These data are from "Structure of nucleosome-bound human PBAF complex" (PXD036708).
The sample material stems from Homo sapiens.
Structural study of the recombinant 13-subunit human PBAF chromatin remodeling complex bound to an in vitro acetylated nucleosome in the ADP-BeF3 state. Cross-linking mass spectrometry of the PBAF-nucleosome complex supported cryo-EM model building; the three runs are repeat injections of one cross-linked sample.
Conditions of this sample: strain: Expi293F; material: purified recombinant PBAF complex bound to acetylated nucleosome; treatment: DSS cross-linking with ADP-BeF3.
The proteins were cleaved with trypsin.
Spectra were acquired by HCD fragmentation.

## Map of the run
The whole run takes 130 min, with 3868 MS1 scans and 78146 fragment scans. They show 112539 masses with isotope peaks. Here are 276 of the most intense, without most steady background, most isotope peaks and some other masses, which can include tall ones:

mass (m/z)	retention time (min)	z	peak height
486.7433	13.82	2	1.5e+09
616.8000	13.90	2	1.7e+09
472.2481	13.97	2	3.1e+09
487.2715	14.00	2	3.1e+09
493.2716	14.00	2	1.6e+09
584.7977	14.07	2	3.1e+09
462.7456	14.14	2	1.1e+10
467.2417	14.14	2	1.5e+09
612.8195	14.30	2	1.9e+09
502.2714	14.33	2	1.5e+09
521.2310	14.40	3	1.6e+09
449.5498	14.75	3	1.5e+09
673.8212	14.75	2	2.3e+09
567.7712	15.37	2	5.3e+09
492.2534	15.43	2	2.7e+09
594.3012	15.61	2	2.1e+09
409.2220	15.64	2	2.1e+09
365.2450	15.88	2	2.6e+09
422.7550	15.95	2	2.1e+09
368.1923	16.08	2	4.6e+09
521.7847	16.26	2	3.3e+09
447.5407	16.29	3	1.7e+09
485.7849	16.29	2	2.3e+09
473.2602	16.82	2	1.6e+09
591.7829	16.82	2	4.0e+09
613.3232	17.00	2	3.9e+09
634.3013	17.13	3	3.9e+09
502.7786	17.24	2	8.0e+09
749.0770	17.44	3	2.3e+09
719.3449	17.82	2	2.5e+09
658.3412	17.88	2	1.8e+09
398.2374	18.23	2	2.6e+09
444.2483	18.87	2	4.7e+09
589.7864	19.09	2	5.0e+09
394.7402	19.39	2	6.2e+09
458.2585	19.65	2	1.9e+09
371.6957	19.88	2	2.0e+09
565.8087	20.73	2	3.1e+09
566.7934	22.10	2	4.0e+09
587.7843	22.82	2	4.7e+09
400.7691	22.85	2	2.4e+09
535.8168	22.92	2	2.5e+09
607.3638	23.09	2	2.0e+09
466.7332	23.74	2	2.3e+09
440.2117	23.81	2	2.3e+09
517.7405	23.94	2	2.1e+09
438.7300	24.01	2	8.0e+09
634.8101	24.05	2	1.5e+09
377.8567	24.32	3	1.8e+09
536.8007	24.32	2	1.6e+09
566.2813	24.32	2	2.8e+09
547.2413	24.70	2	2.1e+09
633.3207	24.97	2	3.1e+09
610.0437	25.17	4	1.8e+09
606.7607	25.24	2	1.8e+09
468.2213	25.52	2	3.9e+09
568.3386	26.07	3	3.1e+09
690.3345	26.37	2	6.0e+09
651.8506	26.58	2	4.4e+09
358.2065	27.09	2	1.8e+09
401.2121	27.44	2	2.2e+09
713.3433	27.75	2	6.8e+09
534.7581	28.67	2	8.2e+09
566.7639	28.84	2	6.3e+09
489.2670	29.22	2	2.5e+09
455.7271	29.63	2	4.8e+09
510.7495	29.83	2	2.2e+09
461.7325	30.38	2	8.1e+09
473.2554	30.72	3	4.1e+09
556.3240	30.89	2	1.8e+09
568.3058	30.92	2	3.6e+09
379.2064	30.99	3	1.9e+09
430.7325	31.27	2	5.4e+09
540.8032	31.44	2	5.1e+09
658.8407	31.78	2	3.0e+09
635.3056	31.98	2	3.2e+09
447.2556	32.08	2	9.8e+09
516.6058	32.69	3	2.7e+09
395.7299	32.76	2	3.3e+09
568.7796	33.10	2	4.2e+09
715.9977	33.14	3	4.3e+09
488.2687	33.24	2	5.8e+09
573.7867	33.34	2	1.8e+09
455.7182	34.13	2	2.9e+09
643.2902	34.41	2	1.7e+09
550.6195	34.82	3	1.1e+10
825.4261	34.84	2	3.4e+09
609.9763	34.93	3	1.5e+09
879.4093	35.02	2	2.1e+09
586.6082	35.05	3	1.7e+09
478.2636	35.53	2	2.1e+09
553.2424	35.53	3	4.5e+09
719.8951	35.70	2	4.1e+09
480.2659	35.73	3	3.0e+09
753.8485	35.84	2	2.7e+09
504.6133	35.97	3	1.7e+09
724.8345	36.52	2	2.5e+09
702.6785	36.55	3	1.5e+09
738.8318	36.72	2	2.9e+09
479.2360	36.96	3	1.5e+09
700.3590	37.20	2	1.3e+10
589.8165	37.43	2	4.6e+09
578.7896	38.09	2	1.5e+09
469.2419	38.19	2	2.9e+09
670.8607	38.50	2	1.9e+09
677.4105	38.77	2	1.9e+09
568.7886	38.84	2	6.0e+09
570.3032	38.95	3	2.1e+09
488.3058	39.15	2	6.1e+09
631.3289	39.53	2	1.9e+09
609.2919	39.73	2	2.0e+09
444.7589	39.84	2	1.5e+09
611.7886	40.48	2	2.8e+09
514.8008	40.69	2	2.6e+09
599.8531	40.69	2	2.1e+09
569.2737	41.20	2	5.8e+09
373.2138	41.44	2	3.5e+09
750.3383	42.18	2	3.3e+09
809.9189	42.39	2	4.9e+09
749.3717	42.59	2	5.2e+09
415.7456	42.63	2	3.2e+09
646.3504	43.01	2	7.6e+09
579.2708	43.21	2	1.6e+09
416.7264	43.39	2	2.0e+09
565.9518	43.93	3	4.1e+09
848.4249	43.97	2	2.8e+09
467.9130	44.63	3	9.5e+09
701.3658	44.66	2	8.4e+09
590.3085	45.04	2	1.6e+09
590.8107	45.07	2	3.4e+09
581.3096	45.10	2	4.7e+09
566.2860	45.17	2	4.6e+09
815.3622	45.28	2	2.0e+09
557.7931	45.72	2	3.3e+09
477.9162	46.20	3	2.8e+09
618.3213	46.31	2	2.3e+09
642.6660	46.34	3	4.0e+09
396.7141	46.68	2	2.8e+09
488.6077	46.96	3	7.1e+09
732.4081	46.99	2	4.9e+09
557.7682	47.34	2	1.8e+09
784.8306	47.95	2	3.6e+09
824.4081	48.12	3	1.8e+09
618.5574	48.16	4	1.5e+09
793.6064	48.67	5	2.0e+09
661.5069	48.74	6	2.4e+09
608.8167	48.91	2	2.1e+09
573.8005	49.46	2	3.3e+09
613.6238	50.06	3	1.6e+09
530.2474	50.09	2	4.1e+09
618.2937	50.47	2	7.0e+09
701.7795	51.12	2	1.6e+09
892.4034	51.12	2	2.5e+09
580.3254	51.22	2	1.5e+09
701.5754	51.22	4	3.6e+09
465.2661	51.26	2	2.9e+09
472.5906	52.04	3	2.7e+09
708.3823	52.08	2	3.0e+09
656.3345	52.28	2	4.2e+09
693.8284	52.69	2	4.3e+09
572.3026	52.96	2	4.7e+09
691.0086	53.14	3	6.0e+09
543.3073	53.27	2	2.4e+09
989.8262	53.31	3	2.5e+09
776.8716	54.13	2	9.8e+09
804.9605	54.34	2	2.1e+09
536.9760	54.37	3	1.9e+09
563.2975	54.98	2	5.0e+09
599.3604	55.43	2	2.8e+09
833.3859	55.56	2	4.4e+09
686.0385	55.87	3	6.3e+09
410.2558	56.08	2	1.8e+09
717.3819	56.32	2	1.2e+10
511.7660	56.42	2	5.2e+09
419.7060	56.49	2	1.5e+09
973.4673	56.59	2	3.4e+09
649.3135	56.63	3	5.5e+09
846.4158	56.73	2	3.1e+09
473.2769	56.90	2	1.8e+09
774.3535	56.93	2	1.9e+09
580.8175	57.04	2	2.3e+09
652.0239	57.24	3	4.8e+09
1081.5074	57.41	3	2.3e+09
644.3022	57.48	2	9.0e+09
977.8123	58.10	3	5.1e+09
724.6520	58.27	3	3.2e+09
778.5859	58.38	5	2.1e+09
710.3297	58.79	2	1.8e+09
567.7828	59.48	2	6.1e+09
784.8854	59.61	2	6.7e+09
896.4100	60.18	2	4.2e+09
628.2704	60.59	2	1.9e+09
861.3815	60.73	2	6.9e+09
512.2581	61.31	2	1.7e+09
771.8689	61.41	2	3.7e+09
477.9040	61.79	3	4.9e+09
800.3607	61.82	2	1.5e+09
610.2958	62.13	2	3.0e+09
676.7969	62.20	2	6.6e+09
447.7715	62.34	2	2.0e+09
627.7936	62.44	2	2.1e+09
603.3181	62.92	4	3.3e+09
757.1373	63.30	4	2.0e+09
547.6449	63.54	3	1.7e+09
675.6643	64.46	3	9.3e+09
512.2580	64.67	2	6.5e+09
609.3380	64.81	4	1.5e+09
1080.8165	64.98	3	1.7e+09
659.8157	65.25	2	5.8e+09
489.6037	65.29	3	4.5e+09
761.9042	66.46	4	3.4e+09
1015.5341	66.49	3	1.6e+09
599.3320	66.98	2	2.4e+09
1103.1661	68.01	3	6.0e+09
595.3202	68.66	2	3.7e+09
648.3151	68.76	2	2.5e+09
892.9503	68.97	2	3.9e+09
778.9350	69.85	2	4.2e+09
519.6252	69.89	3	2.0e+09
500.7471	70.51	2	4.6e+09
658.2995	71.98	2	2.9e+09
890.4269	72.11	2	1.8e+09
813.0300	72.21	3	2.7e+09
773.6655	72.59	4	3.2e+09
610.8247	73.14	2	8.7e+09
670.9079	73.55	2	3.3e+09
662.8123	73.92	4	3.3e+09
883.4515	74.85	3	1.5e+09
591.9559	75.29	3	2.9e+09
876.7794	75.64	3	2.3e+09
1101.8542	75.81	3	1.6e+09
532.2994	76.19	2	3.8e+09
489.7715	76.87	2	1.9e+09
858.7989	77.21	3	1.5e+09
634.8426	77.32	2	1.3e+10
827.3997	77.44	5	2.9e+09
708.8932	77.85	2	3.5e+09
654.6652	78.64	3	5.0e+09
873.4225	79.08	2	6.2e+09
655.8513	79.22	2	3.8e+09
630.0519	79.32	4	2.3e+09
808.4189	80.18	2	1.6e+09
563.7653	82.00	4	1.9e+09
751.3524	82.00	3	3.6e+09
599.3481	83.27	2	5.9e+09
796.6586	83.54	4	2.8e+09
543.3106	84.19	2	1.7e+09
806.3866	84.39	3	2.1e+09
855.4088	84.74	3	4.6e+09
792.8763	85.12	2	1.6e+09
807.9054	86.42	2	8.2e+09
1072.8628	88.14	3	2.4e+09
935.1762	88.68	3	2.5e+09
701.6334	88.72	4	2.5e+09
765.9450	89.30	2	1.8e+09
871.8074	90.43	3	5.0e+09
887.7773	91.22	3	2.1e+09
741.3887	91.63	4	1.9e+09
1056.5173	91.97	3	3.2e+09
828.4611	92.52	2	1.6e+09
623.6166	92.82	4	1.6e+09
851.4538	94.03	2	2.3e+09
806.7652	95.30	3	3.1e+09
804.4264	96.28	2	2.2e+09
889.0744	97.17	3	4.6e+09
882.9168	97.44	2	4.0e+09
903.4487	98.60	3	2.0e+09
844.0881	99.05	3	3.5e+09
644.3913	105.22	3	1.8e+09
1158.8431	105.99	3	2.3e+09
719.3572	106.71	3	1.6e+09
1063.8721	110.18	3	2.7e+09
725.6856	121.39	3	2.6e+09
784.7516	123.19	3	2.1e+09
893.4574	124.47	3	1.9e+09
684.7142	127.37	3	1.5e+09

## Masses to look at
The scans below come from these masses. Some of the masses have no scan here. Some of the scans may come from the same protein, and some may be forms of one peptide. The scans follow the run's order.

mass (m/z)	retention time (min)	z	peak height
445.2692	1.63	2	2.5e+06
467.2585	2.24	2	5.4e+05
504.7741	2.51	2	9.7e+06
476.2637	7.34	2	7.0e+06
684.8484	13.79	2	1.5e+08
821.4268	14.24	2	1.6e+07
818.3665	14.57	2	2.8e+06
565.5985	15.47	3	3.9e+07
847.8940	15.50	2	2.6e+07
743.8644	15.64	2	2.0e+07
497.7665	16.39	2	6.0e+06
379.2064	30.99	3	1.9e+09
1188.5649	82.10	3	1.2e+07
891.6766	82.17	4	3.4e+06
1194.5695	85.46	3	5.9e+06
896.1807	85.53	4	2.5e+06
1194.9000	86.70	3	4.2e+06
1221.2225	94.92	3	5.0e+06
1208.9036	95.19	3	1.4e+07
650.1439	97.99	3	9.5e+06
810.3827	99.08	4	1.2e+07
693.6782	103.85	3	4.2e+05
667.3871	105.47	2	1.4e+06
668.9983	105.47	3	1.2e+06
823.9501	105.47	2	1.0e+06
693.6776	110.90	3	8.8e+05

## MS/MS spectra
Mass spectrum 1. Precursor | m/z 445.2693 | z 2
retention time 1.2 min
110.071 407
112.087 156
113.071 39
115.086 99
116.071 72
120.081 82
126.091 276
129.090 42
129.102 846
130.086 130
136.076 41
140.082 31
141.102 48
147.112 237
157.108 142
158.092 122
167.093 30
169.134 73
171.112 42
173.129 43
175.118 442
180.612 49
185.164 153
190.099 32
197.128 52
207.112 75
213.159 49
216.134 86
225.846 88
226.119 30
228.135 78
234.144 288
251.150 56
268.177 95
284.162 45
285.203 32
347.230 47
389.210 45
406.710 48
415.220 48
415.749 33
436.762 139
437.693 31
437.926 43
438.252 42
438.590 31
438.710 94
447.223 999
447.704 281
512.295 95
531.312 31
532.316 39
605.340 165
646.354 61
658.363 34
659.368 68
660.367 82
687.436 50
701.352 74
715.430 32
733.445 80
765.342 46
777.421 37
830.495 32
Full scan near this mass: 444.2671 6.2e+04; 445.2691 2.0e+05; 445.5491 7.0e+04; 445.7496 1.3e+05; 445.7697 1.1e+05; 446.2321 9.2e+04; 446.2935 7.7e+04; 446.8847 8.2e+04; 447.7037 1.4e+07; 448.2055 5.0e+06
Labelled peaks:
* 112.087 = immonium R-NH3
* 120.081 = immonium F
* 157.108 = y1-H2O
* 158.092 = y1-NH3
* 175.118 = y1
* 268.177 = b2-NH3
* 285.203 = b2
* 436.762 = precursor-NH3^2
* 605.340 = y5
* 715.430 = b6
* 733.445 = y6
Hits:
1. RKPVSFR: probable, 85%
From: SWI/SNF complex subunit SMARCC1 (SMARCC1, Q92922)

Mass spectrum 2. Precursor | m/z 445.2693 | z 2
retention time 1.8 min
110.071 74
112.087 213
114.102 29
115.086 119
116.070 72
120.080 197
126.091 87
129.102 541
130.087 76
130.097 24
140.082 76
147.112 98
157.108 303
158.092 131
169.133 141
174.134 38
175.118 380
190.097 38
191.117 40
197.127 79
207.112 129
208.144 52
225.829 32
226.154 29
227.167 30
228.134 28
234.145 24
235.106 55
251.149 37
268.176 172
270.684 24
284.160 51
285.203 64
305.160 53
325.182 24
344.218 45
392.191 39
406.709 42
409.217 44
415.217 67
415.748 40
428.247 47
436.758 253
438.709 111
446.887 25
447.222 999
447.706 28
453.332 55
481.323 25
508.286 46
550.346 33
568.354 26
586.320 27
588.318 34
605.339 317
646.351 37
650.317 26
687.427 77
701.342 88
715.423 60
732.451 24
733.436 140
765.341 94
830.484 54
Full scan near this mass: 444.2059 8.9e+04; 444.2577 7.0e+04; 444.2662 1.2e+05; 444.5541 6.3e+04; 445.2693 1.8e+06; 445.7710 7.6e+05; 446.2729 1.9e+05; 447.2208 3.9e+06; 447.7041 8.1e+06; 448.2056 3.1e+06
The same precursor as scan 1. Recurring here: scan 1's b2, b6, y1, y5 and y6.
Labelled peaks:
* 112.087 = immonium R-NH3
* 120.080 = immonium F
* 157.108 = y1-H2O
* 158.092 = y1-NH3
* 175.118 = y1
* 268.176 = b2-NH3
* 284.160 = internal PVS
* 285.203 = b2
* 305.160 = y2-NH3
* 392.191 = y3-NH3
* 409.217 = y3
* 436.758 = precursor-NH3^2
* 481.323 = b4
* 508.286 = y4
* 550.346 = b5-H2O
* 568.354 = b5
* 588.318 = y5-NH3
* 605.339 = y5
* 687.427 = a6
* 715.423 = b6
* 733.436 = y6
Hits:
1. RKPVSFR: confident, 99%
From: SWI/SNF complex subunit SMARCC1 (SMARCC1, Q92922)

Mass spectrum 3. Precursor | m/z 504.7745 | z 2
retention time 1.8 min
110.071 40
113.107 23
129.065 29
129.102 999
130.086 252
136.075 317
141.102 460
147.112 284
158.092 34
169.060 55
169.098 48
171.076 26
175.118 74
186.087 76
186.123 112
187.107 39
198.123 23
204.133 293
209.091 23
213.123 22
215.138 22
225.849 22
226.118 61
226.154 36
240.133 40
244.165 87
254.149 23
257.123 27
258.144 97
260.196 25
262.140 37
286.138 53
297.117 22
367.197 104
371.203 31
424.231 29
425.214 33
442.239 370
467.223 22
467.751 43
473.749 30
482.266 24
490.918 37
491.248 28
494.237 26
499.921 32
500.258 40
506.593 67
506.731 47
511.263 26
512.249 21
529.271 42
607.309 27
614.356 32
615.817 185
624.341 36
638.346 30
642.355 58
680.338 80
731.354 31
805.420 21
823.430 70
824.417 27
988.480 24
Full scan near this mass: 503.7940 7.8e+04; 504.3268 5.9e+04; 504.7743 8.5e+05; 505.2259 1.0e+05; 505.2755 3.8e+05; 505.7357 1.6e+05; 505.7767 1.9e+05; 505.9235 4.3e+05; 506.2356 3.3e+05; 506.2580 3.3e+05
Labelled peaks:
* 129.102 = y1-H2O
* 130.086 = y1-NH3
* 136.075 = immonium Y
* 147.112 = y1
* 158.092 = internal GQ-CO
* 186.087 = internal GQ
* 186.123 = b1
* 187.107 = y2-NH3
* 204.133 = y2
* 226.118 = b2-NH3
* 257.123 = internal GQA
* 367.197 = y3
* 371.203 = b3
* 424.231 = b4-H2O
* 425.214 = b4-NH3
* 442.239 = b4
* 511.263 = b5-H2O
* 512.249 = b5-NH3
* 529.271 = b5
* 614.356 = a6
* 624.341 = b6-H2O
* 638.346 = y6
* 642.355 = b6
* 805.420 = b7
* 823.430 = y8
Hits:
1. (+57.02)-KGQASLYGK: possible, 60%
2. K(+57.02)GQASLYGK: unlikely, 15%
From: SWI/SNF complex subunit SMARCC1 (SMARCC1, Q92922), if the peptide is right

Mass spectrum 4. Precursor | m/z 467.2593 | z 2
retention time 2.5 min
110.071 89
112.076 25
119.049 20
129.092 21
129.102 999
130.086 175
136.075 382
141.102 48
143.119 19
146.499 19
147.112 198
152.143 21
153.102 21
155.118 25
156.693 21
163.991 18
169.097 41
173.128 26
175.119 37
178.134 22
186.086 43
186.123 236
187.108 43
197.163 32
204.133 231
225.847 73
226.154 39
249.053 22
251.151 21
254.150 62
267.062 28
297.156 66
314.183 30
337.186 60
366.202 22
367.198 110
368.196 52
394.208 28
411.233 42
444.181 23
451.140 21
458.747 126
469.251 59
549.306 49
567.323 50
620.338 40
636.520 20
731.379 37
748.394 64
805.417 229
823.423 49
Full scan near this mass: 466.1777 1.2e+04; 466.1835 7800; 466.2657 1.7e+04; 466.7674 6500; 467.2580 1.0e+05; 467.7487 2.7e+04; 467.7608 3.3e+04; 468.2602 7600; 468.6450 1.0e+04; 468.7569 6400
Labelled peaks:
* 129.102 = y1-H2O
* 130.086 = y1-NH3
* 136.075 = immonium Y
* 147.112 = y1
* 169.097 = b2-NH3
* 186.086 = internal GQ
* 186.123 = b2
* 187.108 = y2-NH3
* 204.133 = y2
* 254.150 = internal AS(-18.01)L
* 297.156 = b3-NH3
* 314.183 = b3
* 367.198 = y3
* 368.196 = b4-NH3
* 394.208 = b8^2
* 458.747 = precursor-NH3^2
* 549.306 = y5
* 567.323 = b6
* 620.338 = y6
* 748.394 = y7
* 805.417 = y8
Hits:
1. KGQAS(-18.01)LYGK: probable, 90%
From: SWI/SNF complex subunit SMARCC1 (SMARCC1, Q92922)

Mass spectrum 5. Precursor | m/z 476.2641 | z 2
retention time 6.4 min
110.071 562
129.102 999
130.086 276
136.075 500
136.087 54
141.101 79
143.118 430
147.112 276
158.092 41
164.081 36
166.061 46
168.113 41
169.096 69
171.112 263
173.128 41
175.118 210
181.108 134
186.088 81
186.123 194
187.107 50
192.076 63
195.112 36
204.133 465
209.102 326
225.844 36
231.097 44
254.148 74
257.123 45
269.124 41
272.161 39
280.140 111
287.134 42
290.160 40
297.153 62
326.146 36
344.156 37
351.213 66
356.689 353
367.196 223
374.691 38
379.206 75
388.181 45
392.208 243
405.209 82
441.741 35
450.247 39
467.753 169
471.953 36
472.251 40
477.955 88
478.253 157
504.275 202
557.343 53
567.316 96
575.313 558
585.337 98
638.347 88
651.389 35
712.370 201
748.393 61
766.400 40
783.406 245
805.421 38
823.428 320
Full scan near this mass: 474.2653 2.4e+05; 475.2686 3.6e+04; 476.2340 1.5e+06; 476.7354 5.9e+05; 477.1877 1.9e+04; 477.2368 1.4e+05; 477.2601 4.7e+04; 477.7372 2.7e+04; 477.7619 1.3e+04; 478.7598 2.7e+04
Against scan 4, this peptide measures about 18.01 Da heavier. Recurring here: scan 4's b2, y1, y2 and y3. Shifted by that mass: that scan's b6 to 585.337, y5 to 567.316, y6 to 638.347, y7 to 766.400, y8 to 823.428.
Labelled peaks:
* 129.102 = y1-H2O
* 130.086 = y1-NH3
* 136.075 = immonium Y
* 147.112 = y1
* 168.113 = b2-H2O
* 169.096 = b2-NH3
* 186.123 = b2
* 187.107 = y2-NH3
* 204.133 = y2
* 254.148 = internal ASL-H2O
* 257.123 = internal GQA
* 269.124 = internal QAS-H2O
* 272.161 = internal ASL
* 287.134 = internal QAS
* 297.153 = b3-NH3
* 344.156 = internal GQAS
* 367.196 = y3
* 467.753 = precursor-NH3^2
* 472.251 = b5
* 567.316 = y5
* 585.337 = b6
* 638.347 = y6
* 748.393 = b7
* 766.400 = y7
* 805.421 = b8
* 823.428 = y8
Hits:
1. KGQASLYGK: confident, 99%
From: SWI/SNF complex subunit SMARCC1 (SMARCC1, Q92922)

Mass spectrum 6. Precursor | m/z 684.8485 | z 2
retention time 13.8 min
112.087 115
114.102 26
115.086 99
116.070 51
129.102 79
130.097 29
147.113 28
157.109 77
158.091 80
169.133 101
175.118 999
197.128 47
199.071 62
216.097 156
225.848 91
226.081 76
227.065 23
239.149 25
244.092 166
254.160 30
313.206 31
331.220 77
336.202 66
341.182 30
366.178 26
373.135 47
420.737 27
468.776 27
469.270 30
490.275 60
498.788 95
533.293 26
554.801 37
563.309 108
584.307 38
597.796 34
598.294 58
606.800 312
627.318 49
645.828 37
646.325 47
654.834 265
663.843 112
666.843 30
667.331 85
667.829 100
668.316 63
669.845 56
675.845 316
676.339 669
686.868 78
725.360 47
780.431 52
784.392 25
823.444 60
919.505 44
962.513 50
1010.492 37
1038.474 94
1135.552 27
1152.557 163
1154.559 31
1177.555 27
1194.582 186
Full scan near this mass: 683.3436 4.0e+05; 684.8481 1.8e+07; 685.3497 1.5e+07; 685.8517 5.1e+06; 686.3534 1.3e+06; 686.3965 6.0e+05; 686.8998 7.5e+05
Labelled peaks:
* 112.087 = immonium R-NH3
* 157.109 = y1-H2O
* 158.091 = y1-NH3
* 169.133 = internal PV-CO
* 175.118 = y1
* 197.128 = internal PV
* 216.097 = a2
* 226.081 = b2-H2O
* 227.065 = b2-NH3
* 244.092 = b2
* 313.206 = y2-H2O
* 331.220 = y2
* 373.135 = b3
* 490.275 = y8-NH3^2
* 498.788 = y8^2
* 554.801 = y9-NH3^2
* 563.309 = y9^2
* 597.796 = b10^2
* 627.318 = y5-NH3
* 675.845 = precursor-H2O^2
* 676.339 = precursor-NH3^2
* 725.360 = b6
* 1010.492 = a9
* 1038.474 = b9
* 1177.555 = b10-NH3
* 1194.582 = b10
Hits:
1. NEEPVRSPERR: confident, 99%
From: SWI/SNF complex subunit SMARCC1 (SMARCC1, Q92922)

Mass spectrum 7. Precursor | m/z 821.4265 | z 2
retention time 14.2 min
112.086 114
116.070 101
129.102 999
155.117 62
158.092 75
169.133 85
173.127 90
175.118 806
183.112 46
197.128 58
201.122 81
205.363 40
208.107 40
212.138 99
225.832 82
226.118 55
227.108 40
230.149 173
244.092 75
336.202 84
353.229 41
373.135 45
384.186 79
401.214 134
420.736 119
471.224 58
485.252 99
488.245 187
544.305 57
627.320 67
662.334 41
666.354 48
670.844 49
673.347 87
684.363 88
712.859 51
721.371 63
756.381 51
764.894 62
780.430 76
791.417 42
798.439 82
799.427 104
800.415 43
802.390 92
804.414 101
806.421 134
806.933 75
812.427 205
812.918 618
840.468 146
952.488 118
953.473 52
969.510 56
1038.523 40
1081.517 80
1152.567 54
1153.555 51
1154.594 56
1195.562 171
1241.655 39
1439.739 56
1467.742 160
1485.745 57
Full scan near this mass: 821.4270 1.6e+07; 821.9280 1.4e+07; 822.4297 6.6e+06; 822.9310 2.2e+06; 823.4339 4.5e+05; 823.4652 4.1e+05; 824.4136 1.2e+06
Labelled peaks:
* 112.086 = immonium R-NH3
* 158.092 = y1-NH3
* 169.133 = internal PV-CO
* 173.127 = a2
* 175.118 = y1
* 183.112 = b2-H2O
* 197.128 = internal PV
* 201.122 = b2
* 212.138 = internal TK-H2O
* 230.149 = internal TK
* 244.092 = internal NE
* 353.229 = internal PVR
* 373.135 = internal NEE
* 384.186 = y3-NH3
* 401.214 = y3
* 420.736 = y7^2
* 471.224 = y4-NH3
* 485.252 = y8^2
* 488.245 = y4
* 544.305 = b5
* 627.320 = y5-NH3
* 662.334 = y11-NH3^2
* 666.354 = internal PVRSPE
* 670.844 = y11^2
* 673.347 = b6
* 712.859 = y12-NH3^2
* 721.371 = y12^2
* 756.381 = y13-NH3^2
* 764.894 = y13^2
* 802.390 = b7
* 812.427 = precursor-H2O^2
* 812.918 = precursor-NH3^2
* 840.468 = y7
* 952.488 = y8-NH3
* 969.510 = y8
* 1081.517 = y9-NH3
* 1154.594 = b10
* 1195.562 = y10-NH3
* 1241.655 = b11
* 1439.739 = a13
* 1467.742 = b13
Hits:
1. ISTKNEEPVRSPER: confident, 99%
From: SWI/SNF complex subunit SMARCC1 (SMARCC1, Q92922)

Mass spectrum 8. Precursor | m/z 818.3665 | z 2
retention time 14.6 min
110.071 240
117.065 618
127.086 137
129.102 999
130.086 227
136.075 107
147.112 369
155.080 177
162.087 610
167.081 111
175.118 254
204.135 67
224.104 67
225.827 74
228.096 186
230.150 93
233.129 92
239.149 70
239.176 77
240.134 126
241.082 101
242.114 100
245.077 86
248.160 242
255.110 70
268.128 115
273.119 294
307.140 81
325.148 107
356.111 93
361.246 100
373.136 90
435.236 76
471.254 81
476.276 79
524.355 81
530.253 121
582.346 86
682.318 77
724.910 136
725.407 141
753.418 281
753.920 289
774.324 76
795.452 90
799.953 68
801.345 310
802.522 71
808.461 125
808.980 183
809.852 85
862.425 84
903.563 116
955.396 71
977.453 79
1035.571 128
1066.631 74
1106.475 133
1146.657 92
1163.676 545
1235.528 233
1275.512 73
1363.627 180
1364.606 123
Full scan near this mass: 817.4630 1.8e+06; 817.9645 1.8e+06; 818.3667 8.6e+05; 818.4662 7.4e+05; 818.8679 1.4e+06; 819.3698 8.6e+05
Labelled peaks:
* 117.065 = a1
* 129.102 = y1-H2O
* 130.086 = y1-NH3
* 147.112 = y1
* 230.150 = y2-H2O
* 248.160 = y2
* 255.110 = b2-H2O
* 273.119 = b2
* 361.246 = y3
* 373.136 = internal DEQ
* 476.276 = y4
* 530.253 = b4
* 682.318 = y11^2
* 774.324 = b6
* 809.852 = precursor-NH3^2
* 862.425 = y7
* 977.453 = y8
* 1106.475 = y9
* 1235.528 = y10
* 1275.512 = b10
* 1363.627 = y11
Hits:
1. (+57.02)-SQKEEDEQEDLTK: likely, 70%
From: SWI/SNF complex subunit SMARCC1 (SMARCC1, Q92922), if the peptide is right

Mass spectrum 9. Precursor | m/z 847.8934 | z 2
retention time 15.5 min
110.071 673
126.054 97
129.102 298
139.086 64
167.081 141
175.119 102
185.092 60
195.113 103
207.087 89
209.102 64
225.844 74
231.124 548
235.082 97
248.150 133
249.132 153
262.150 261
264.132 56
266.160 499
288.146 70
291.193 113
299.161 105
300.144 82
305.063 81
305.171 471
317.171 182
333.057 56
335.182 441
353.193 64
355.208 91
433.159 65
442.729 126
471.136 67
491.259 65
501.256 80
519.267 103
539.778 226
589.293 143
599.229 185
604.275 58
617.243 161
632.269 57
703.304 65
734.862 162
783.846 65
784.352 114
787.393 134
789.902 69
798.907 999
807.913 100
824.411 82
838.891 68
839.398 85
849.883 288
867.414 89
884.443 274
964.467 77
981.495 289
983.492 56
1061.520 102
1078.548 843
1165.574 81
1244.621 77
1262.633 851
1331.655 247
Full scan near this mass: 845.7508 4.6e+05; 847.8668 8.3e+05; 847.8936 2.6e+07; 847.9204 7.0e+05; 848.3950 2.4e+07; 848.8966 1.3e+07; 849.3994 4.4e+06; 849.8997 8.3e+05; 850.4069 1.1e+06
Labelled peaks:
* 110.071 = immonium H
* 167.081 = internal PS-H2O
* 175.119 = y1
* 185.092 = internal PS
* 195.113 = internal PP
* 248.150 = b2-H2O
* 249.132 = b2-NH3
* 262.150 = y2
* 266.160 = b2
* 305.063 = internal HS(+79.97)
* 335.182 = b3-H3PO4
* 433.159 = b3
* 442.729 = y8^2
* 519.267 = b5-H3PO4
* 539.778 = y10^2
* 589.293 = y5
* 599.229 = b5-H2O
* 617.243 = b5
* 734.862 = y14-H3PO4^2
* 783.846 = y14^2
* 784.352 = y14^2 13C
* 787.393 = y7
* 798.907 = precursor-H3PO4^2
* 838.891 = precursor-H2O^2
* 839.398 = precursor-H2O^2 13C
* 867.414 = y8-NH3
* 884.443 = y8
* 964.467 = y9-NH3
* 981.495 = y9
* 1061.520 = y10-NH3
* 1078.548 = y10
* 1165.574 = y11
* 1244.621 = y12-H2O
* 1262.633 = y12
* 1331.655 = y13-H3PO4
Hits:
1. KHS(+79.97)PSPPPPTPTESR: confident, 99%
From: SWI/SNF complex subunit SMARCC1 (SMARCC1, Q92922)

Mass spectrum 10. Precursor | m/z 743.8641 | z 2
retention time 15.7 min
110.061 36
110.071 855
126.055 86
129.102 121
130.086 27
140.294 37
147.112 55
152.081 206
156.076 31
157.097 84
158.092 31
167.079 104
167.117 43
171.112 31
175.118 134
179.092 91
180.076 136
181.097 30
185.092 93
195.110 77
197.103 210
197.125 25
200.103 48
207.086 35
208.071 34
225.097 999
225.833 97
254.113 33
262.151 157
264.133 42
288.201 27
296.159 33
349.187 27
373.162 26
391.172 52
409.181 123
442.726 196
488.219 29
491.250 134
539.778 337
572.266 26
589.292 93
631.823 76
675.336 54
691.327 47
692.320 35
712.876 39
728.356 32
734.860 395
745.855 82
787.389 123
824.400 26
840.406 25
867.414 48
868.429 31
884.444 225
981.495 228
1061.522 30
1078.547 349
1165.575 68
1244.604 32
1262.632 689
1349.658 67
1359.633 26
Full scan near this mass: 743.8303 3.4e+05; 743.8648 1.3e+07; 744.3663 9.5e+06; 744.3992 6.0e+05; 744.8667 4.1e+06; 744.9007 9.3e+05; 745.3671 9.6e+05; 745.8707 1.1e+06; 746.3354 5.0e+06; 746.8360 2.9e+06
Relative to scan 9, this peptide measures about 208.06 Da lighter. The peaks in common include that scan's y7, y8, y8^2, y9, y10, y10^2, y11 and y12. Shifted by that mass: that scan's b3 to 225.097 (b2 here), b5 to 409.181 (b4 here).
Labelled peaks:
* 110.071 = immonium H
* 157.097 = internal SP-CO
* 158.092 = y1-NH3
* 167.079 = internal SP-H2O
* 167.117 = internal PP-CO
* 175.118 = y1
* 185.092 = internal SP
* 195.110 = internal PP
* 197.103 = a2
* 207.086 = b2-H2O
* 225.097 = b2
* 262.151 = y2
* 296.159 = internal PPT
* 391.172 = b4-H2O
* 409.181 = b4
* 442.726 = y8^2
* 488.219 = b5-H2O
* 491.250 = y9^2
* 539.778 = y10^2
* 572.266 = y5-NH3
* 589.292 = y5
* 631.823 = y12^2
* 675.336 = y13^2
* 734.860 = precursor-H2O^2
* 787.389 = y7
* 867.414 = y8-NH3
* 884.444 = y8
* 981.495 = y9
* 1061.522 = y10-NH3
* 1078.547 = y10
* 1165.575 = y11
* 1262.632 = y12
* 1349.658 = y13
Hits:
1. HSPSPPPPTPTESR: confident, 99%
From: SWI/SNF complex subunit SMARCC1 (SMARCC1, Q92922)

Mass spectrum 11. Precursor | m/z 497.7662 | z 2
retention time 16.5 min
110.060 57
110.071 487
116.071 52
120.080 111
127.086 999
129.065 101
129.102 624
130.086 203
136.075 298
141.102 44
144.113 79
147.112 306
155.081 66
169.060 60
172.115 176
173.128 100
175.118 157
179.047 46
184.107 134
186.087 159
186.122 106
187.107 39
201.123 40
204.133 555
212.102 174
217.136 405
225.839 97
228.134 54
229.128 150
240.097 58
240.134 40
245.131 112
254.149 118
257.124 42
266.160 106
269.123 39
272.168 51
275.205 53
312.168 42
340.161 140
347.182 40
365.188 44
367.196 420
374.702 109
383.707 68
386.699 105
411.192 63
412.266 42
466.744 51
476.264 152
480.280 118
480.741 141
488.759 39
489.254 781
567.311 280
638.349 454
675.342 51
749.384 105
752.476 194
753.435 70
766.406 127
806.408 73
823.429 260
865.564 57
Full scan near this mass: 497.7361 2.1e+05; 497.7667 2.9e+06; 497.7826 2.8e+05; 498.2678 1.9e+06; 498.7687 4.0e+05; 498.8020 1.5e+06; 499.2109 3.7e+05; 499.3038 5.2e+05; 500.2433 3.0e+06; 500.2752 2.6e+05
Relative to scan 5, this peptide measures about 43.00 Da heavier. Recurring here: that scan's y1, y2, y3, y5, y6, y7 and y8. Moved by the same mass: scan 5's b2 to 229.128.
Labelled peaks:
* 129.102 = y1-H2O
* 130.086 = y1-NH3
* 136.075 = immonium Y
* 144.113 = a1
* 147.112 = y1
* 173.128 = internal SL-CO
* 186.087 = internal GQ
* 186.122 = y2-H2O
* 187.107 = y2-NH3
* 201.123 = internal SL
* 204.133 = y2
* 212.102 = b2-NH3
* 229.128 = b2
* 257.124 = internal GQA
* 340.161 = b3-NH3
* 367.196 = y3
* 374.702 = y7-H2O^2
* 383.707 = y7^2
* 480.280 = y4
* 488.759 = precursor-H2O^2
* 489.254 = precursor-NH3^2
* 567.311 = y5
* 638.349 = y6
* 749.384 = y7-NH3
* 766.406 = y7
* 806.408 = y8-NH3
* 823.429 = y8
Hits:
1. (+43.01)-KGQASLYGK: likely, 80%
2. K(+43.01)GQASLYGK: unlikely, 10%
From: SWI/SNF complex subunit SMARCC1 (SMARCC1, Q92922)

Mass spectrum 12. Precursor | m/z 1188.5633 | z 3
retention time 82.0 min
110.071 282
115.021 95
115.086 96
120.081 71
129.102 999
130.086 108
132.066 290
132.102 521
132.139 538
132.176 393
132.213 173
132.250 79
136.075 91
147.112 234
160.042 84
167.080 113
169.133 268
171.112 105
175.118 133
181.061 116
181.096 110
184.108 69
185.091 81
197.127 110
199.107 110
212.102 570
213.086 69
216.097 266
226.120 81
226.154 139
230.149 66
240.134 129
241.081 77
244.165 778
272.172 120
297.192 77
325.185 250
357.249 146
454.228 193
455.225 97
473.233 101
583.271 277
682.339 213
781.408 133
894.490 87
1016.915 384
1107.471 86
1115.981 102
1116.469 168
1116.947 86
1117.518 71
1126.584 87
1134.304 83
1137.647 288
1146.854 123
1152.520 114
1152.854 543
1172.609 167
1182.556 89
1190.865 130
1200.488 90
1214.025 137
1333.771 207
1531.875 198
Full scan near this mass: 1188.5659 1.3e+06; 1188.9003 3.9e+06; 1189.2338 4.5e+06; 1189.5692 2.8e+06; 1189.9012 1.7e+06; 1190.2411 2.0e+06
Labelled peaks: no assignments
Hits: unknown

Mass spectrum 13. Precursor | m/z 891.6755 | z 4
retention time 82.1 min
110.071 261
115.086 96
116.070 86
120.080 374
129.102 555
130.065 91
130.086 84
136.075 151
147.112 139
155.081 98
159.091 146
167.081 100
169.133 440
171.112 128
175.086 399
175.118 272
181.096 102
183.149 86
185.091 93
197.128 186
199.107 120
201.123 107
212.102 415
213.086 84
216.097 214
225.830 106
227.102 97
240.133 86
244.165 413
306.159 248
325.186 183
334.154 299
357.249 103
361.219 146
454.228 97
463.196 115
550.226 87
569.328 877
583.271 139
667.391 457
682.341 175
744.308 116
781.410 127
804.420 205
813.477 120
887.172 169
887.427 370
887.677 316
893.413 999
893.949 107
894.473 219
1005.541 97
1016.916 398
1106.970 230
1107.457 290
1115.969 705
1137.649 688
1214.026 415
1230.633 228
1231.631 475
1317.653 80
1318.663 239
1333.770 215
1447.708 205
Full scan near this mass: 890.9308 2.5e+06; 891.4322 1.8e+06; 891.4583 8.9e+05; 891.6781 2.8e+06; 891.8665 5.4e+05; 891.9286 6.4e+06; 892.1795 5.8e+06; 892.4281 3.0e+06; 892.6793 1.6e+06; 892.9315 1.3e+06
Labelled peaks: no assignments
Hits: none found

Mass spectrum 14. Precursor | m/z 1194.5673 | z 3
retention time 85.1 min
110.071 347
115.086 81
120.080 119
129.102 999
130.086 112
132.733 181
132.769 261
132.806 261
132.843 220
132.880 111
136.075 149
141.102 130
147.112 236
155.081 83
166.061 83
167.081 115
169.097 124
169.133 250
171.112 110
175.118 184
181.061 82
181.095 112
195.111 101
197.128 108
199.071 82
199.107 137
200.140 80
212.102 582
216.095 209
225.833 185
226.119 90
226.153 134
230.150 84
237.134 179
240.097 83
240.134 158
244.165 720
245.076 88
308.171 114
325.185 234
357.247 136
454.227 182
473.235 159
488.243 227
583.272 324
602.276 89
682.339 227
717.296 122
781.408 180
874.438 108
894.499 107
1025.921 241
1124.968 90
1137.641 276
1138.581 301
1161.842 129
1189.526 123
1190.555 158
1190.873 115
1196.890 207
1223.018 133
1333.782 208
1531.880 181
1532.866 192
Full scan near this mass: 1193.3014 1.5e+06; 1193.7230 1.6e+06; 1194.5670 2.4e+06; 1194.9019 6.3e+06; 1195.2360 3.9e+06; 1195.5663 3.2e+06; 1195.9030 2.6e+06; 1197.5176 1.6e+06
Labelled peaks:
* 129.102 = y1-H2O
* 130.086 = y1-NH3
* 147.112 = y1
* 199.071 = b2-NH3
* 216.095 = b2
* 226.153 = y2-H2O
* 244.165 = y2
* 325.185 = internal PNI
* 357.247 = y3
* 454.227 = internal PNIE
* 473.235 = b4
* 583.272 = internal PNIEE
* 602.276 = b5
* 682.339 = internal PNIEEV
* 717.296 = b6
* 1025.921 = b17^2
* 1124.968 = b19^2
* 1137.641 = y10
* 1223.018 = b21^2
* 1333.782 = y12
* 1531.880 = y14
Hits:
1. SQKEEDEQEDLTKDMEDPTPVPNIEEVVLPK: probable, 90%
From: SWI/SNF complex subunit SMARCC1 (SMARCC1, Q92922)

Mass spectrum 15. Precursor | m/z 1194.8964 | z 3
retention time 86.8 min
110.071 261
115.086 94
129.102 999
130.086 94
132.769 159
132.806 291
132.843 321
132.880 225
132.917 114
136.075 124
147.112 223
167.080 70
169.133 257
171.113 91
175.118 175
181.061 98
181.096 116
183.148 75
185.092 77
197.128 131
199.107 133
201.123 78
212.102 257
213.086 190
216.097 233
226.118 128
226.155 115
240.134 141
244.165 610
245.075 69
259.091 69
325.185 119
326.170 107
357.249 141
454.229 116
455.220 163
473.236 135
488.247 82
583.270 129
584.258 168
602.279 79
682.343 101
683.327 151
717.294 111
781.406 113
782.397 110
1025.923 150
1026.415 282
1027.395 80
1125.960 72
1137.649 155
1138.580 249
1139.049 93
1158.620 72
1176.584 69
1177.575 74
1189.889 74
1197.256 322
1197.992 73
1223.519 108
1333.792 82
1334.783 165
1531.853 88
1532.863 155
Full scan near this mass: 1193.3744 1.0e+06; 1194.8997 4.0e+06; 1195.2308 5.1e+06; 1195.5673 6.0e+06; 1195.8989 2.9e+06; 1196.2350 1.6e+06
Against scan 14, the neutral mass is about 0.99 Da heavier. Recurring here: that scan's b4, b5, b6, y1, y2, y3, y10 and y14. Moved by the same mass, divided by the ion's charge: scan 14's b17^2 to 1026.415, b21^2 to 1223.519.
Labelled peaks:
* 129.102 = y1-H2O
* 130.086 = y1-NH3
* 147.112 = y1
* 216.097 = b2
* 226.155 = y2-H2O
* 244.165 = y2
* 325.185 = internal PNI
* 357.249 = y3
* 454.229 = internal PNIE
* 455.220 = b4-H2O
* 473.236 = b4
* 583.270 = internal PNIEE
* 584.258 = b5-H2O
* 602.279 = b5
* 682.343 = internal PNIEEV
* 717.294 = b6
* 1026.415 = b17^2
* 1137.649 = y10
* 1223.519 = b21^2
* 1531.853 = y14
* 1532.863 = y14 13C
Hits:
1. SQKEEDEQ(+0.98)EDLTKDMEDPTPVPNIEEVVLPK: likely, 65%
2. SQKEEDEQEDLTKDMEDPTPVPNIEEVVLPK selected as M+1: unlikely, 5%
From: SWI/SNF complex subunit SMARCC1 (SMARCC1, Q92922), if the peptide is right

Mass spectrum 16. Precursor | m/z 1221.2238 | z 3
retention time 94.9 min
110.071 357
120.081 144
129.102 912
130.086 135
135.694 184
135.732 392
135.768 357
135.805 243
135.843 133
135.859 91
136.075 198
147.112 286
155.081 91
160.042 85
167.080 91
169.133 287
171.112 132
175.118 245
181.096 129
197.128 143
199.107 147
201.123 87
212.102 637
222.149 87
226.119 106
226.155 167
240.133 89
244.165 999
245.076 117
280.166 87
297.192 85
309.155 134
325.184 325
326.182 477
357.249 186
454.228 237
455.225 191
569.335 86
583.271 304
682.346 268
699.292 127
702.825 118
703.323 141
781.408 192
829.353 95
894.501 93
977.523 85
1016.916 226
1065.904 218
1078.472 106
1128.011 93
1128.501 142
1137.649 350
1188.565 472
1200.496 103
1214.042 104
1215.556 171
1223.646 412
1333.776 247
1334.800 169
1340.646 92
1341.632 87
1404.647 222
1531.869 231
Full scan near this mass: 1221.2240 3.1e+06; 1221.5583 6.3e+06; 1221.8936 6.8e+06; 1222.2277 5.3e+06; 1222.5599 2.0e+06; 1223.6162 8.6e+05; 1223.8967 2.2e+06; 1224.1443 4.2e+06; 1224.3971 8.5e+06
Compared with scan 14, the neutral mass is about 79.97 Da heavier. Recurring here: scan 14's y1, y2, y3, y10, y12 and y14. Shifted by that mass, divided by the ion's charge: scan 14's b17^2 to 1065.904.
Labelled peaks:
* 129.102 = y1-H2O
* 130.086 = y1-NH3
* 147.112 = y1
* 226.155 = y2-H2O
* 244.165 = y2
* 325.184 = internal PNI
* 326.182 = b3-H3PO4
* 357.249 = y3
* 454.228 = internal PNIE
* 455.225 = b4-H3PO4
* 583.271 = internal PNIEE
* 699.292 = b6-H3PO4
* 1016.916 = b17-H3PO4^2
* 1065.904 = b17^2
* 1137.649 = y10
* 1188.565 = precursor-H3PO4^3
* 1215.556 = precursor-NH3^3
* 1333.776 = y12
* 1531.869 = y14
Hits:
1. S(+79.97)QKEEDEQEDLTKDMEDPTPVPNIEEVVLPK: probable, 90%
From: SWI/SNF complex subunit SMARCC1 (SMARCC1, Q92922)

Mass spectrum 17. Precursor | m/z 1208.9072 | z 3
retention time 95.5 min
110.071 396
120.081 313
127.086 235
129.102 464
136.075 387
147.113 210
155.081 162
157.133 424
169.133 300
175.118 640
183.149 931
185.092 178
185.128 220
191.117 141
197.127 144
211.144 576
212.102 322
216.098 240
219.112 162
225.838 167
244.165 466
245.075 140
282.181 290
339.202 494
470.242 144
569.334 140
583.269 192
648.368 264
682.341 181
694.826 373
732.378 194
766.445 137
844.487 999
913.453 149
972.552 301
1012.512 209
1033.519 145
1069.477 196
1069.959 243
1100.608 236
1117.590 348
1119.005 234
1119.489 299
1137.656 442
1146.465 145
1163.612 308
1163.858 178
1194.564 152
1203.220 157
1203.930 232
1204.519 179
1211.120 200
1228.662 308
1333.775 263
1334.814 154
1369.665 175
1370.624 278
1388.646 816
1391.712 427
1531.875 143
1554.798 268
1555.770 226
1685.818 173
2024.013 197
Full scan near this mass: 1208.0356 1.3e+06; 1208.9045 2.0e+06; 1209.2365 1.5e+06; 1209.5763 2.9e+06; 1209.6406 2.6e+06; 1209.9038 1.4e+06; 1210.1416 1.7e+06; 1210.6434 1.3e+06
Labelled peaks:
* 129.102 = y1-H2O
* 147.113 = y1
* 216.098 = b2
* 244.165 = y2
* 569.334 = y10^2
* 766.445 = y14^2
* 1137.656 = y10
* 1146.465 = b9
* 1203.220 = precursor-NH3^3
* 1333.775 = y12
* 1531.875 = y14
Hits:
1. SQK(+43.01)EEDEQEDLTKDMEDPTPVPNIEEVVLPK: unlikely, 35%
From: SWI/SNF complex subunit SMARCC1 (SMARCC1, Q92922), if the peptide is right

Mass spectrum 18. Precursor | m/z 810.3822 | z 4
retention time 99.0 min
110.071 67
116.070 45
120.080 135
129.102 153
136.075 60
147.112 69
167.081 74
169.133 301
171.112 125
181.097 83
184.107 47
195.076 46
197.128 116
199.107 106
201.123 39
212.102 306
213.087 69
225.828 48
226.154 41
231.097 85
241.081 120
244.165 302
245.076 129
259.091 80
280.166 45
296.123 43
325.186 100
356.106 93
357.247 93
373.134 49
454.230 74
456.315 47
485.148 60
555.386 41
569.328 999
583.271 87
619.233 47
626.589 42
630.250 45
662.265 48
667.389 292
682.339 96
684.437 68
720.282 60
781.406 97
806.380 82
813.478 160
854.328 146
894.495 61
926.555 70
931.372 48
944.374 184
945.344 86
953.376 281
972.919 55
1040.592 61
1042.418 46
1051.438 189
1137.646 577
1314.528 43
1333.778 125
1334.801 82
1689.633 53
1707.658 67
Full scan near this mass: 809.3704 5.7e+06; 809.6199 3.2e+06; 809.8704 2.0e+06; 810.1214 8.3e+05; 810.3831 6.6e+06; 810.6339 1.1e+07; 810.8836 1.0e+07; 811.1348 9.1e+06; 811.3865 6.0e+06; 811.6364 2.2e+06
Against scan 14, this peptide measures about 343.18 Da lighter. Shared peaks include that scan's y1, y2, y3, y10 and y12. Moved by the same mass, divided by the ion's charge: scan 14's b5 to 259.091 (b2 here), b17^2 to 854.328 (b14^2 here), b19^2 to 953.376 (b16^2 here), b21^2 to 1051.438 (b18^2 here).
Labelled peaks:
* 129.102 = y1-H2O
* 147.112 = y1
* 169.133 = internal PV-CO
* 171.112 = internal PT-CO
* 181.097 = internal PT-H2O
* 184.107 = internal PN-CO
* 197.128 = internal PV
* 199.107 = internal PT
* 212.102 = internal PN
* 213.087 = internal DP
* 226.154 = y2-H2O
* 231.097 = a2
* 241.081 = b2-H2O
* 244.165 = y2
* 245.076 = internal ED
* 259.091 = b2
* 325.186 = internal PNI
* 356.106 = b3-H2O
* 357.247 = y3
* 373.134 = internal DEQ
* 454.230 = internal PNIE
* 456.315 = y4
* 485.148 = b4-H2O
* 555.386 = y5
* 569.328 = y10^2
* 583.271 = internal PNIEE
* 667.389 = y12^2
* 682.339 = internal PNIEEV
* 684.437 = y6
* 813.478 = y7
* 854.328 = b14^2
* 926.555 = y8
* 944.374 = b16-H2O^2
* 953.376 = b16^2
* 1040.592 = y9
* 1042.418 = b18-H2O^2
* 1051.438 = b18^2
* 1137.646 = y10
* 1314.528 = b11-H2O
* 1333.778 = y12
* 1689.633 = b14-H2O
* 1707.658 = b14
Hits:
1. EEDEQEDLTKDMEDPTPVPNIEEVVLPK: probable, 90%
From: SWI/SNF complex subunit SMARCC1 (SMARCC1, Q92922)

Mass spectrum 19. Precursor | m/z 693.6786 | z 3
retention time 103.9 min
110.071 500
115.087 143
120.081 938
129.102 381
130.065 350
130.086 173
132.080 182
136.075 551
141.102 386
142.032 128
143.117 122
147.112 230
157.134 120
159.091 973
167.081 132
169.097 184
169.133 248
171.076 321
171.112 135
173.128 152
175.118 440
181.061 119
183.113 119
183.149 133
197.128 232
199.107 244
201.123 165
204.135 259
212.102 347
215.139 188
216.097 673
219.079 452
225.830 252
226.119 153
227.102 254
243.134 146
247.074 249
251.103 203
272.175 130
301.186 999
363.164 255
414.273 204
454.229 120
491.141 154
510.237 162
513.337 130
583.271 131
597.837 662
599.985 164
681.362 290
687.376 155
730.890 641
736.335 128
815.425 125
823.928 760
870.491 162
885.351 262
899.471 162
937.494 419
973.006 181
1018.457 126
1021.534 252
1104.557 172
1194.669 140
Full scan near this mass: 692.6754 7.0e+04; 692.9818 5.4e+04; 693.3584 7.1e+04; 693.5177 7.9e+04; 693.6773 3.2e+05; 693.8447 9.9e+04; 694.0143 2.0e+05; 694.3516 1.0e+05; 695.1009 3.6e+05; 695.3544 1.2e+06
Labelled peaks: no assignments
Hits: no peptide assigned

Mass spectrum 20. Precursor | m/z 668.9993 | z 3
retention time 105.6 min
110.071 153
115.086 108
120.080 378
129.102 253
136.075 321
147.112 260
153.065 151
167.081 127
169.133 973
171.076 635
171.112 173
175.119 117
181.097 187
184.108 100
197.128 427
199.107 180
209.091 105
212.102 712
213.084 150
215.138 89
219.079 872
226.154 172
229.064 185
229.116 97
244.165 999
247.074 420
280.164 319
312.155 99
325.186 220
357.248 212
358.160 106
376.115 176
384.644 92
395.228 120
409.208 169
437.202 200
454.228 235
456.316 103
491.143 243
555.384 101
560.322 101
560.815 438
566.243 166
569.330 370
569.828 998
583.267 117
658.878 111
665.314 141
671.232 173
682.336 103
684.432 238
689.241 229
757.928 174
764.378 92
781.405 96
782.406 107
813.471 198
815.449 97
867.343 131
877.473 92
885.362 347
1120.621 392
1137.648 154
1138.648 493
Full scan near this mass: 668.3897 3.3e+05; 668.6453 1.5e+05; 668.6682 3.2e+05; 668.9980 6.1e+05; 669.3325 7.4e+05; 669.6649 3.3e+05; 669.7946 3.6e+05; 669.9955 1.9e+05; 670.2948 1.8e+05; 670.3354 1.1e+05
Compared with scan 18, this peptide measures about 1233.52 Da lighter. The peaks in common include scan 18's y1, y2, y3, y4, y5, y6 and y7.
Labelled peaks:
* 129.102 = y1-H2O
* 147.112 = y1
* 219.079 = a2
* 226.154 = y2-H2O
* 229.064 = b2-H2O
* 244.165 = y2
* 247.074 = b2
* 357.248 = y3
* 358.160 = internal EEV
* 376.115 = b3
* 395.228 = internal PTPV
* 437.202 = internal PN(-17.03)IE
* 456.316 = y4
* 491.143 = b4
* 555.384 = y5
* 560.815 = y10^2
* 566.243 = internal PN(-17.03)IEE
* 658.878 = y12^2
* 665.314 = internal PN(-17.03)IEEV
* 671.232 = b6-H2O
* 684.432 = y6
* 689.241 = b6
* 757.928 = y14^2
* 813.471 = y7
* 815.449 = y15^2
* 867.343 = b8-H2O
* 885.362 = b8
* 1120.621 = y10
Hits:
1. DMEDPTPVPN(-17.03)IEEVVLPK: likely, 70%
From: SWI/SNF complex subunit SMARCC1 (SMARCC1, Q92922), if the peptide is right

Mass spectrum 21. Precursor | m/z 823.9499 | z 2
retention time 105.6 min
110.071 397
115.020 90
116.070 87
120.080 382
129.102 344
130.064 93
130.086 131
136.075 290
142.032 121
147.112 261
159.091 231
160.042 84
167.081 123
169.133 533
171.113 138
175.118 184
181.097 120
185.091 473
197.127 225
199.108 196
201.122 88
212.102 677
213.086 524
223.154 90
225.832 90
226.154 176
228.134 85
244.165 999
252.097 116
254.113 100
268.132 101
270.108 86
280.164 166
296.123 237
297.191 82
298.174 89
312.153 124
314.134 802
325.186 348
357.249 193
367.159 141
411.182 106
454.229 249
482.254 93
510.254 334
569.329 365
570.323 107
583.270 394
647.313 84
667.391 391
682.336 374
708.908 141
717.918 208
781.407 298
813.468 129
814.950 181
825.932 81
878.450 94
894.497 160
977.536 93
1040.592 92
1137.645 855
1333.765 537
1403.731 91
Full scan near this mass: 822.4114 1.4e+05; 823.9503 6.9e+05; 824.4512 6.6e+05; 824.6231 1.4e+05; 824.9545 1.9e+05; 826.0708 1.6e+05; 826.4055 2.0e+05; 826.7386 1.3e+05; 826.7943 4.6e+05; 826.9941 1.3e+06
Compared with scan 18, the neutral mass is about 1591.61 Da lighter. Shared peaks include scan 18's y2, y3, y7, y9, y10, y10^2, y12 and y12^2.
Labelled peaks:
* 129.102 = y1-H2O
* 130.086 = y1-NH3
* 147.112 = y1
* 169.133 = internal PV-CO
* 171.113 = internal PT-CO
* 181.097 = internal PT-H2O
* 185.091 = a2
* 197.127 = internal PV
* 199.108 = internal PT
* 212.102 = internal PN
* 213.086 = b2
* 226.154 = y2-H2O
* 228.134 = internal NI
* 244.165 = y2
* 280.164 = internal TPV-H2O
* 296.123 = b3-H2O
* 298.174 = internal TPV
* 314.134 = b3
* 325.186 = internal PNI
* 357.249 = y3
* 411.182 = b4
* 454.229 = internal PNIE
* 510.254 = b5
* 569.329 = y10^2
* 583.270 = internal PNIEE
* 667.391 = y12^2
* 682.336 = internal PNIEEV
* 708.908 = y13-H2O^2
* 717.918 = y13^2
* 813.468 = y7
* 814.950 = precursor-H2O^2
* 1040.592 = y9
* 1137.645 = y10
* 1333.765 = y12
* 1403.731 = b13
Hits:
1. DPTPVPNIEEVVLPK: confident, 99%
From: SWI/SNF complex subunit SMARCC1 (SMARCC1, Q92922)

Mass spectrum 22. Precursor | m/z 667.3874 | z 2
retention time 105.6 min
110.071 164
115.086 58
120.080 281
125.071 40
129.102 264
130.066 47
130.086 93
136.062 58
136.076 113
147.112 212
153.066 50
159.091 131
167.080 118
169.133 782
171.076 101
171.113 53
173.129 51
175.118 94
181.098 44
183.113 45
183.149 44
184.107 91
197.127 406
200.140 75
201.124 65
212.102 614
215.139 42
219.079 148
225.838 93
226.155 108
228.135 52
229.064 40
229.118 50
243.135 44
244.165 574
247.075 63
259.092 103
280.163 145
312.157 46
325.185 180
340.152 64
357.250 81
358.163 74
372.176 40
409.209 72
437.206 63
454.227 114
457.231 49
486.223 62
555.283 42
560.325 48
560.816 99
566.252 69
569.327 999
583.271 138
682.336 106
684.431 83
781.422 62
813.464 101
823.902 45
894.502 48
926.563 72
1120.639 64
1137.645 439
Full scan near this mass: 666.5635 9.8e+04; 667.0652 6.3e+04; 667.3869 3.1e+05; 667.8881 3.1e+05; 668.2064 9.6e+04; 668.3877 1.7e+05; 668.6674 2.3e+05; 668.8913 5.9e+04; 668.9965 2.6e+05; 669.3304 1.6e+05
Against scan 21, this peptide measures about 313.12 Da lighter. The two peak together, so the shorter may have broken off the longer in the ion source. The peaks in common include scan 21's y1, y2, y3, y7, y10 and y10^2. Moved by the same mass: that scan's b5 to 197.127 (b2 here).
Labelled peaks:
* 129.102 = y1-H2O
* 130.086 = y1-NH3
* 147.112 = y1
* 169.133 = a2
* 184.107 = internal PN-CO
* 197.127 = b2
* 200.140 = internal NI-CO
* 201.124 = internal EV-CO
* 212.102 = internal PN
* 215.139 = internal IE-CO
* 226.155 = y2-H2O
* 228.135 = internal NI
* 229.118 = internal EV
* 243.135 = internal IE
* 244.165 = y2
* 259.092 = internal EE
* 325.185 = internal PNI
* 357.250 = y3
* 372.176 = internal IEE
* 454.227 = internal PNIE
* 457.231 = internal EEVV
* 560.325 = y10-H2O^2
* 560.816 = y10-NH3^2
* 569.327 = y10^2
* 583.271 = internal PNIEE
* 682.336 = internal PNIEEV
* 684.431 = y6
* 813.464 = y7
* 1137.645 = y10
Hits:
1. PVPNIEEVVLPK: confident, 99%
From: SWI/SNF complex subunit SMARCC1 (SMARCC1, Q92922)

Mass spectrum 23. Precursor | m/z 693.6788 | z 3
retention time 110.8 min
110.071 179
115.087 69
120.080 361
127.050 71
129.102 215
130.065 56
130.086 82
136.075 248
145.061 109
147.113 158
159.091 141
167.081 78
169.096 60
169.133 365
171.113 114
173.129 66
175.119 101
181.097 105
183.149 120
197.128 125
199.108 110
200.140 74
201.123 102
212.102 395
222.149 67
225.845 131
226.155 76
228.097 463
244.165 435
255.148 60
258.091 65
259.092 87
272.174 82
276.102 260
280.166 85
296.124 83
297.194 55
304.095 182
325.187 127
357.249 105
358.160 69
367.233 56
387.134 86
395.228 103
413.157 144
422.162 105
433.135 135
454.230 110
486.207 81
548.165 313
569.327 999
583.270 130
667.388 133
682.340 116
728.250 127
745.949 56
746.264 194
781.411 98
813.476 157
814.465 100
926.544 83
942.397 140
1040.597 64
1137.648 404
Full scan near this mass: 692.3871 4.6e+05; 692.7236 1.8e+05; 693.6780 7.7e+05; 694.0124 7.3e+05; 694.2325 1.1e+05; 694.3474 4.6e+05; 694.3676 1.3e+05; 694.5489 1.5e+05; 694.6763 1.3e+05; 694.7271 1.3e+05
Compared with scan 21, this peptide measures about 432.13 Da heavier. The peaks in common include that scan's y1, y2, y3, y7, y9, y10, y10^2 and y12^2. Moved by the same mass: scan 21's b3 to 746.264 (b6 here).
Labelled peaks:
* 129.102 = y1-H2O
* 130.086 = y1-NH3
* 145.061 = a1
* 147.113 = y1
* 169.133 = internal PV-CO
* 171.113 = internal PT-CO
* 181.097 = internal PT-H2O
* 197.128 = internal PV
* 199.108 = internal PT
* 212.102 = internal PN
* 226.155 = y2-H2O
* 244.165 = y2
* 259.092 = internal EE
* 276.102 = a2
* 304.095 = b2
* 325.187 = internal PNI
* 357.249 = y3
* 358.160 = internal EEV
* 395.228 = internal PTPV
* 433.135 = b3
* 454.230 = internal PNIE
* 548.165 = b4
* 569.327 = y10^2
* 583.270 = internal PNIEE
* 667.388 = y12^2
* 682.340 = internal PNIEEV
* 728.250 = b6-H2O
* 746.264 = b6
* 813.476 = y7
* 1040.597 = y9
* 1137.648 = y10
Hits:
1. (+57.02)-DMEDPTPVPNIEEVVLPK: possible, 55%
2. DM(+57.02)EDPTPVPNIEEVVLPK: unlikely, 10%
3. D(+57.02)MEDPTPVPNIEEVVLPK: unlikely, 5%
From: SWI/SNF complex subunit SMARCC1 (SMARCC1, Q92922), if the peptide is right

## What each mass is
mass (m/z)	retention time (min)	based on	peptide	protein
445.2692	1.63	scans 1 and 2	RKPVSFR	SMARCC1
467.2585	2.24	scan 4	KGQAS(-18.01)LYGK	SMARCC1
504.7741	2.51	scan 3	(+57.02)-KGQASLYGK (uncertain)	SMARCC1, if the peptide is right
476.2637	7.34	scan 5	KGQASLYGK	SMARCC1
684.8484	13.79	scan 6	NEEPVRSPERR	SMARCC1
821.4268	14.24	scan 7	ISTKNEEPVRSPER	SMARCC1
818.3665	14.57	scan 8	(+57.02)-SQKEEDEQEDLTK (uncertain)	SMARCC1, if the peptide is right
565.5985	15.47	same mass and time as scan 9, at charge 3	KHS(+79.97)PSPPPPTPTESR	SMARCC1
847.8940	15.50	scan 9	KHS(+79.97)PSPPPPTPTESR	SMARCC1
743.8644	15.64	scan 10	HSPSPPPPTPTESR	SMARCC1
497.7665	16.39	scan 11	(+43.01)-KGQASLYGK (site uncertain)	SMARCC1
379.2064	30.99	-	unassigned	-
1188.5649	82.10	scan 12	unassigned	-
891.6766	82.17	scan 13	unassigned	-
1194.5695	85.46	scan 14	SQKEEDEQEDLTKDMEDPTPVPNIEEVVLPK	SMARCC1
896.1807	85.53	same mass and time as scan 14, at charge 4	SQKEEDEQEDLTKDMEDPTPVPNIEEVVLPK	SMARCC1
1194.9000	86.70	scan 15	SQKEEDEQ(+0.98)EDLTKDMEDPTPVPNIEEVVLPK (uncertain)	SMARCC1, if the peptide is right
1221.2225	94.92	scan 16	S(+79.97)QKEEDEQEDLTKDMEDPTPVPNIEEVVLPK	SMARCC1
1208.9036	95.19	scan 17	SQK(+43.01)EEDEQEDLTKDMEDPTPVPNIEEVVLPK (only a guess)	SMARCC1, if the peptide is right
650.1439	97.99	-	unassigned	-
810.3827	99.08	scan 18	EEDEQEDLTKDMEDPTPVPNIEEVVLPK	SMARCC1
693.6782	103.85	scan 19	unassigned	-
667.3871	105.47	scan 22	PVPNIEEVVLPK	SMARCC1
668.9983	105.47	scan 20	DMEDPTPVPN(-17.03)IEEVVLPK (uncertain)	SMARCC1, if the peptide is right
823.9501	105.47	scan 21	DPTPVPNIEEVVLPK	SMARCC1
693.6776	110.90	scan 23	(+57.02)-DMEDPTPVPNIEEVVLPK (uncertain)	SMARCC1, if the peptide is right

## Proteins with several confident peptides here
- Scans 1, 2, 4, 5, 6, 7, 9, 10, 11, 14, 16, 18, 21 and 22: 10 peptides of SWI/SNF complex subunit SMARCC1 (SMARCC1, Q92922). These scans cover residues 291-297, 300-314, 326-340, 346-354 and 357-387 of its 1105 residues. Scans 3, 8, 15, 17, 20 and 23 may belong here too.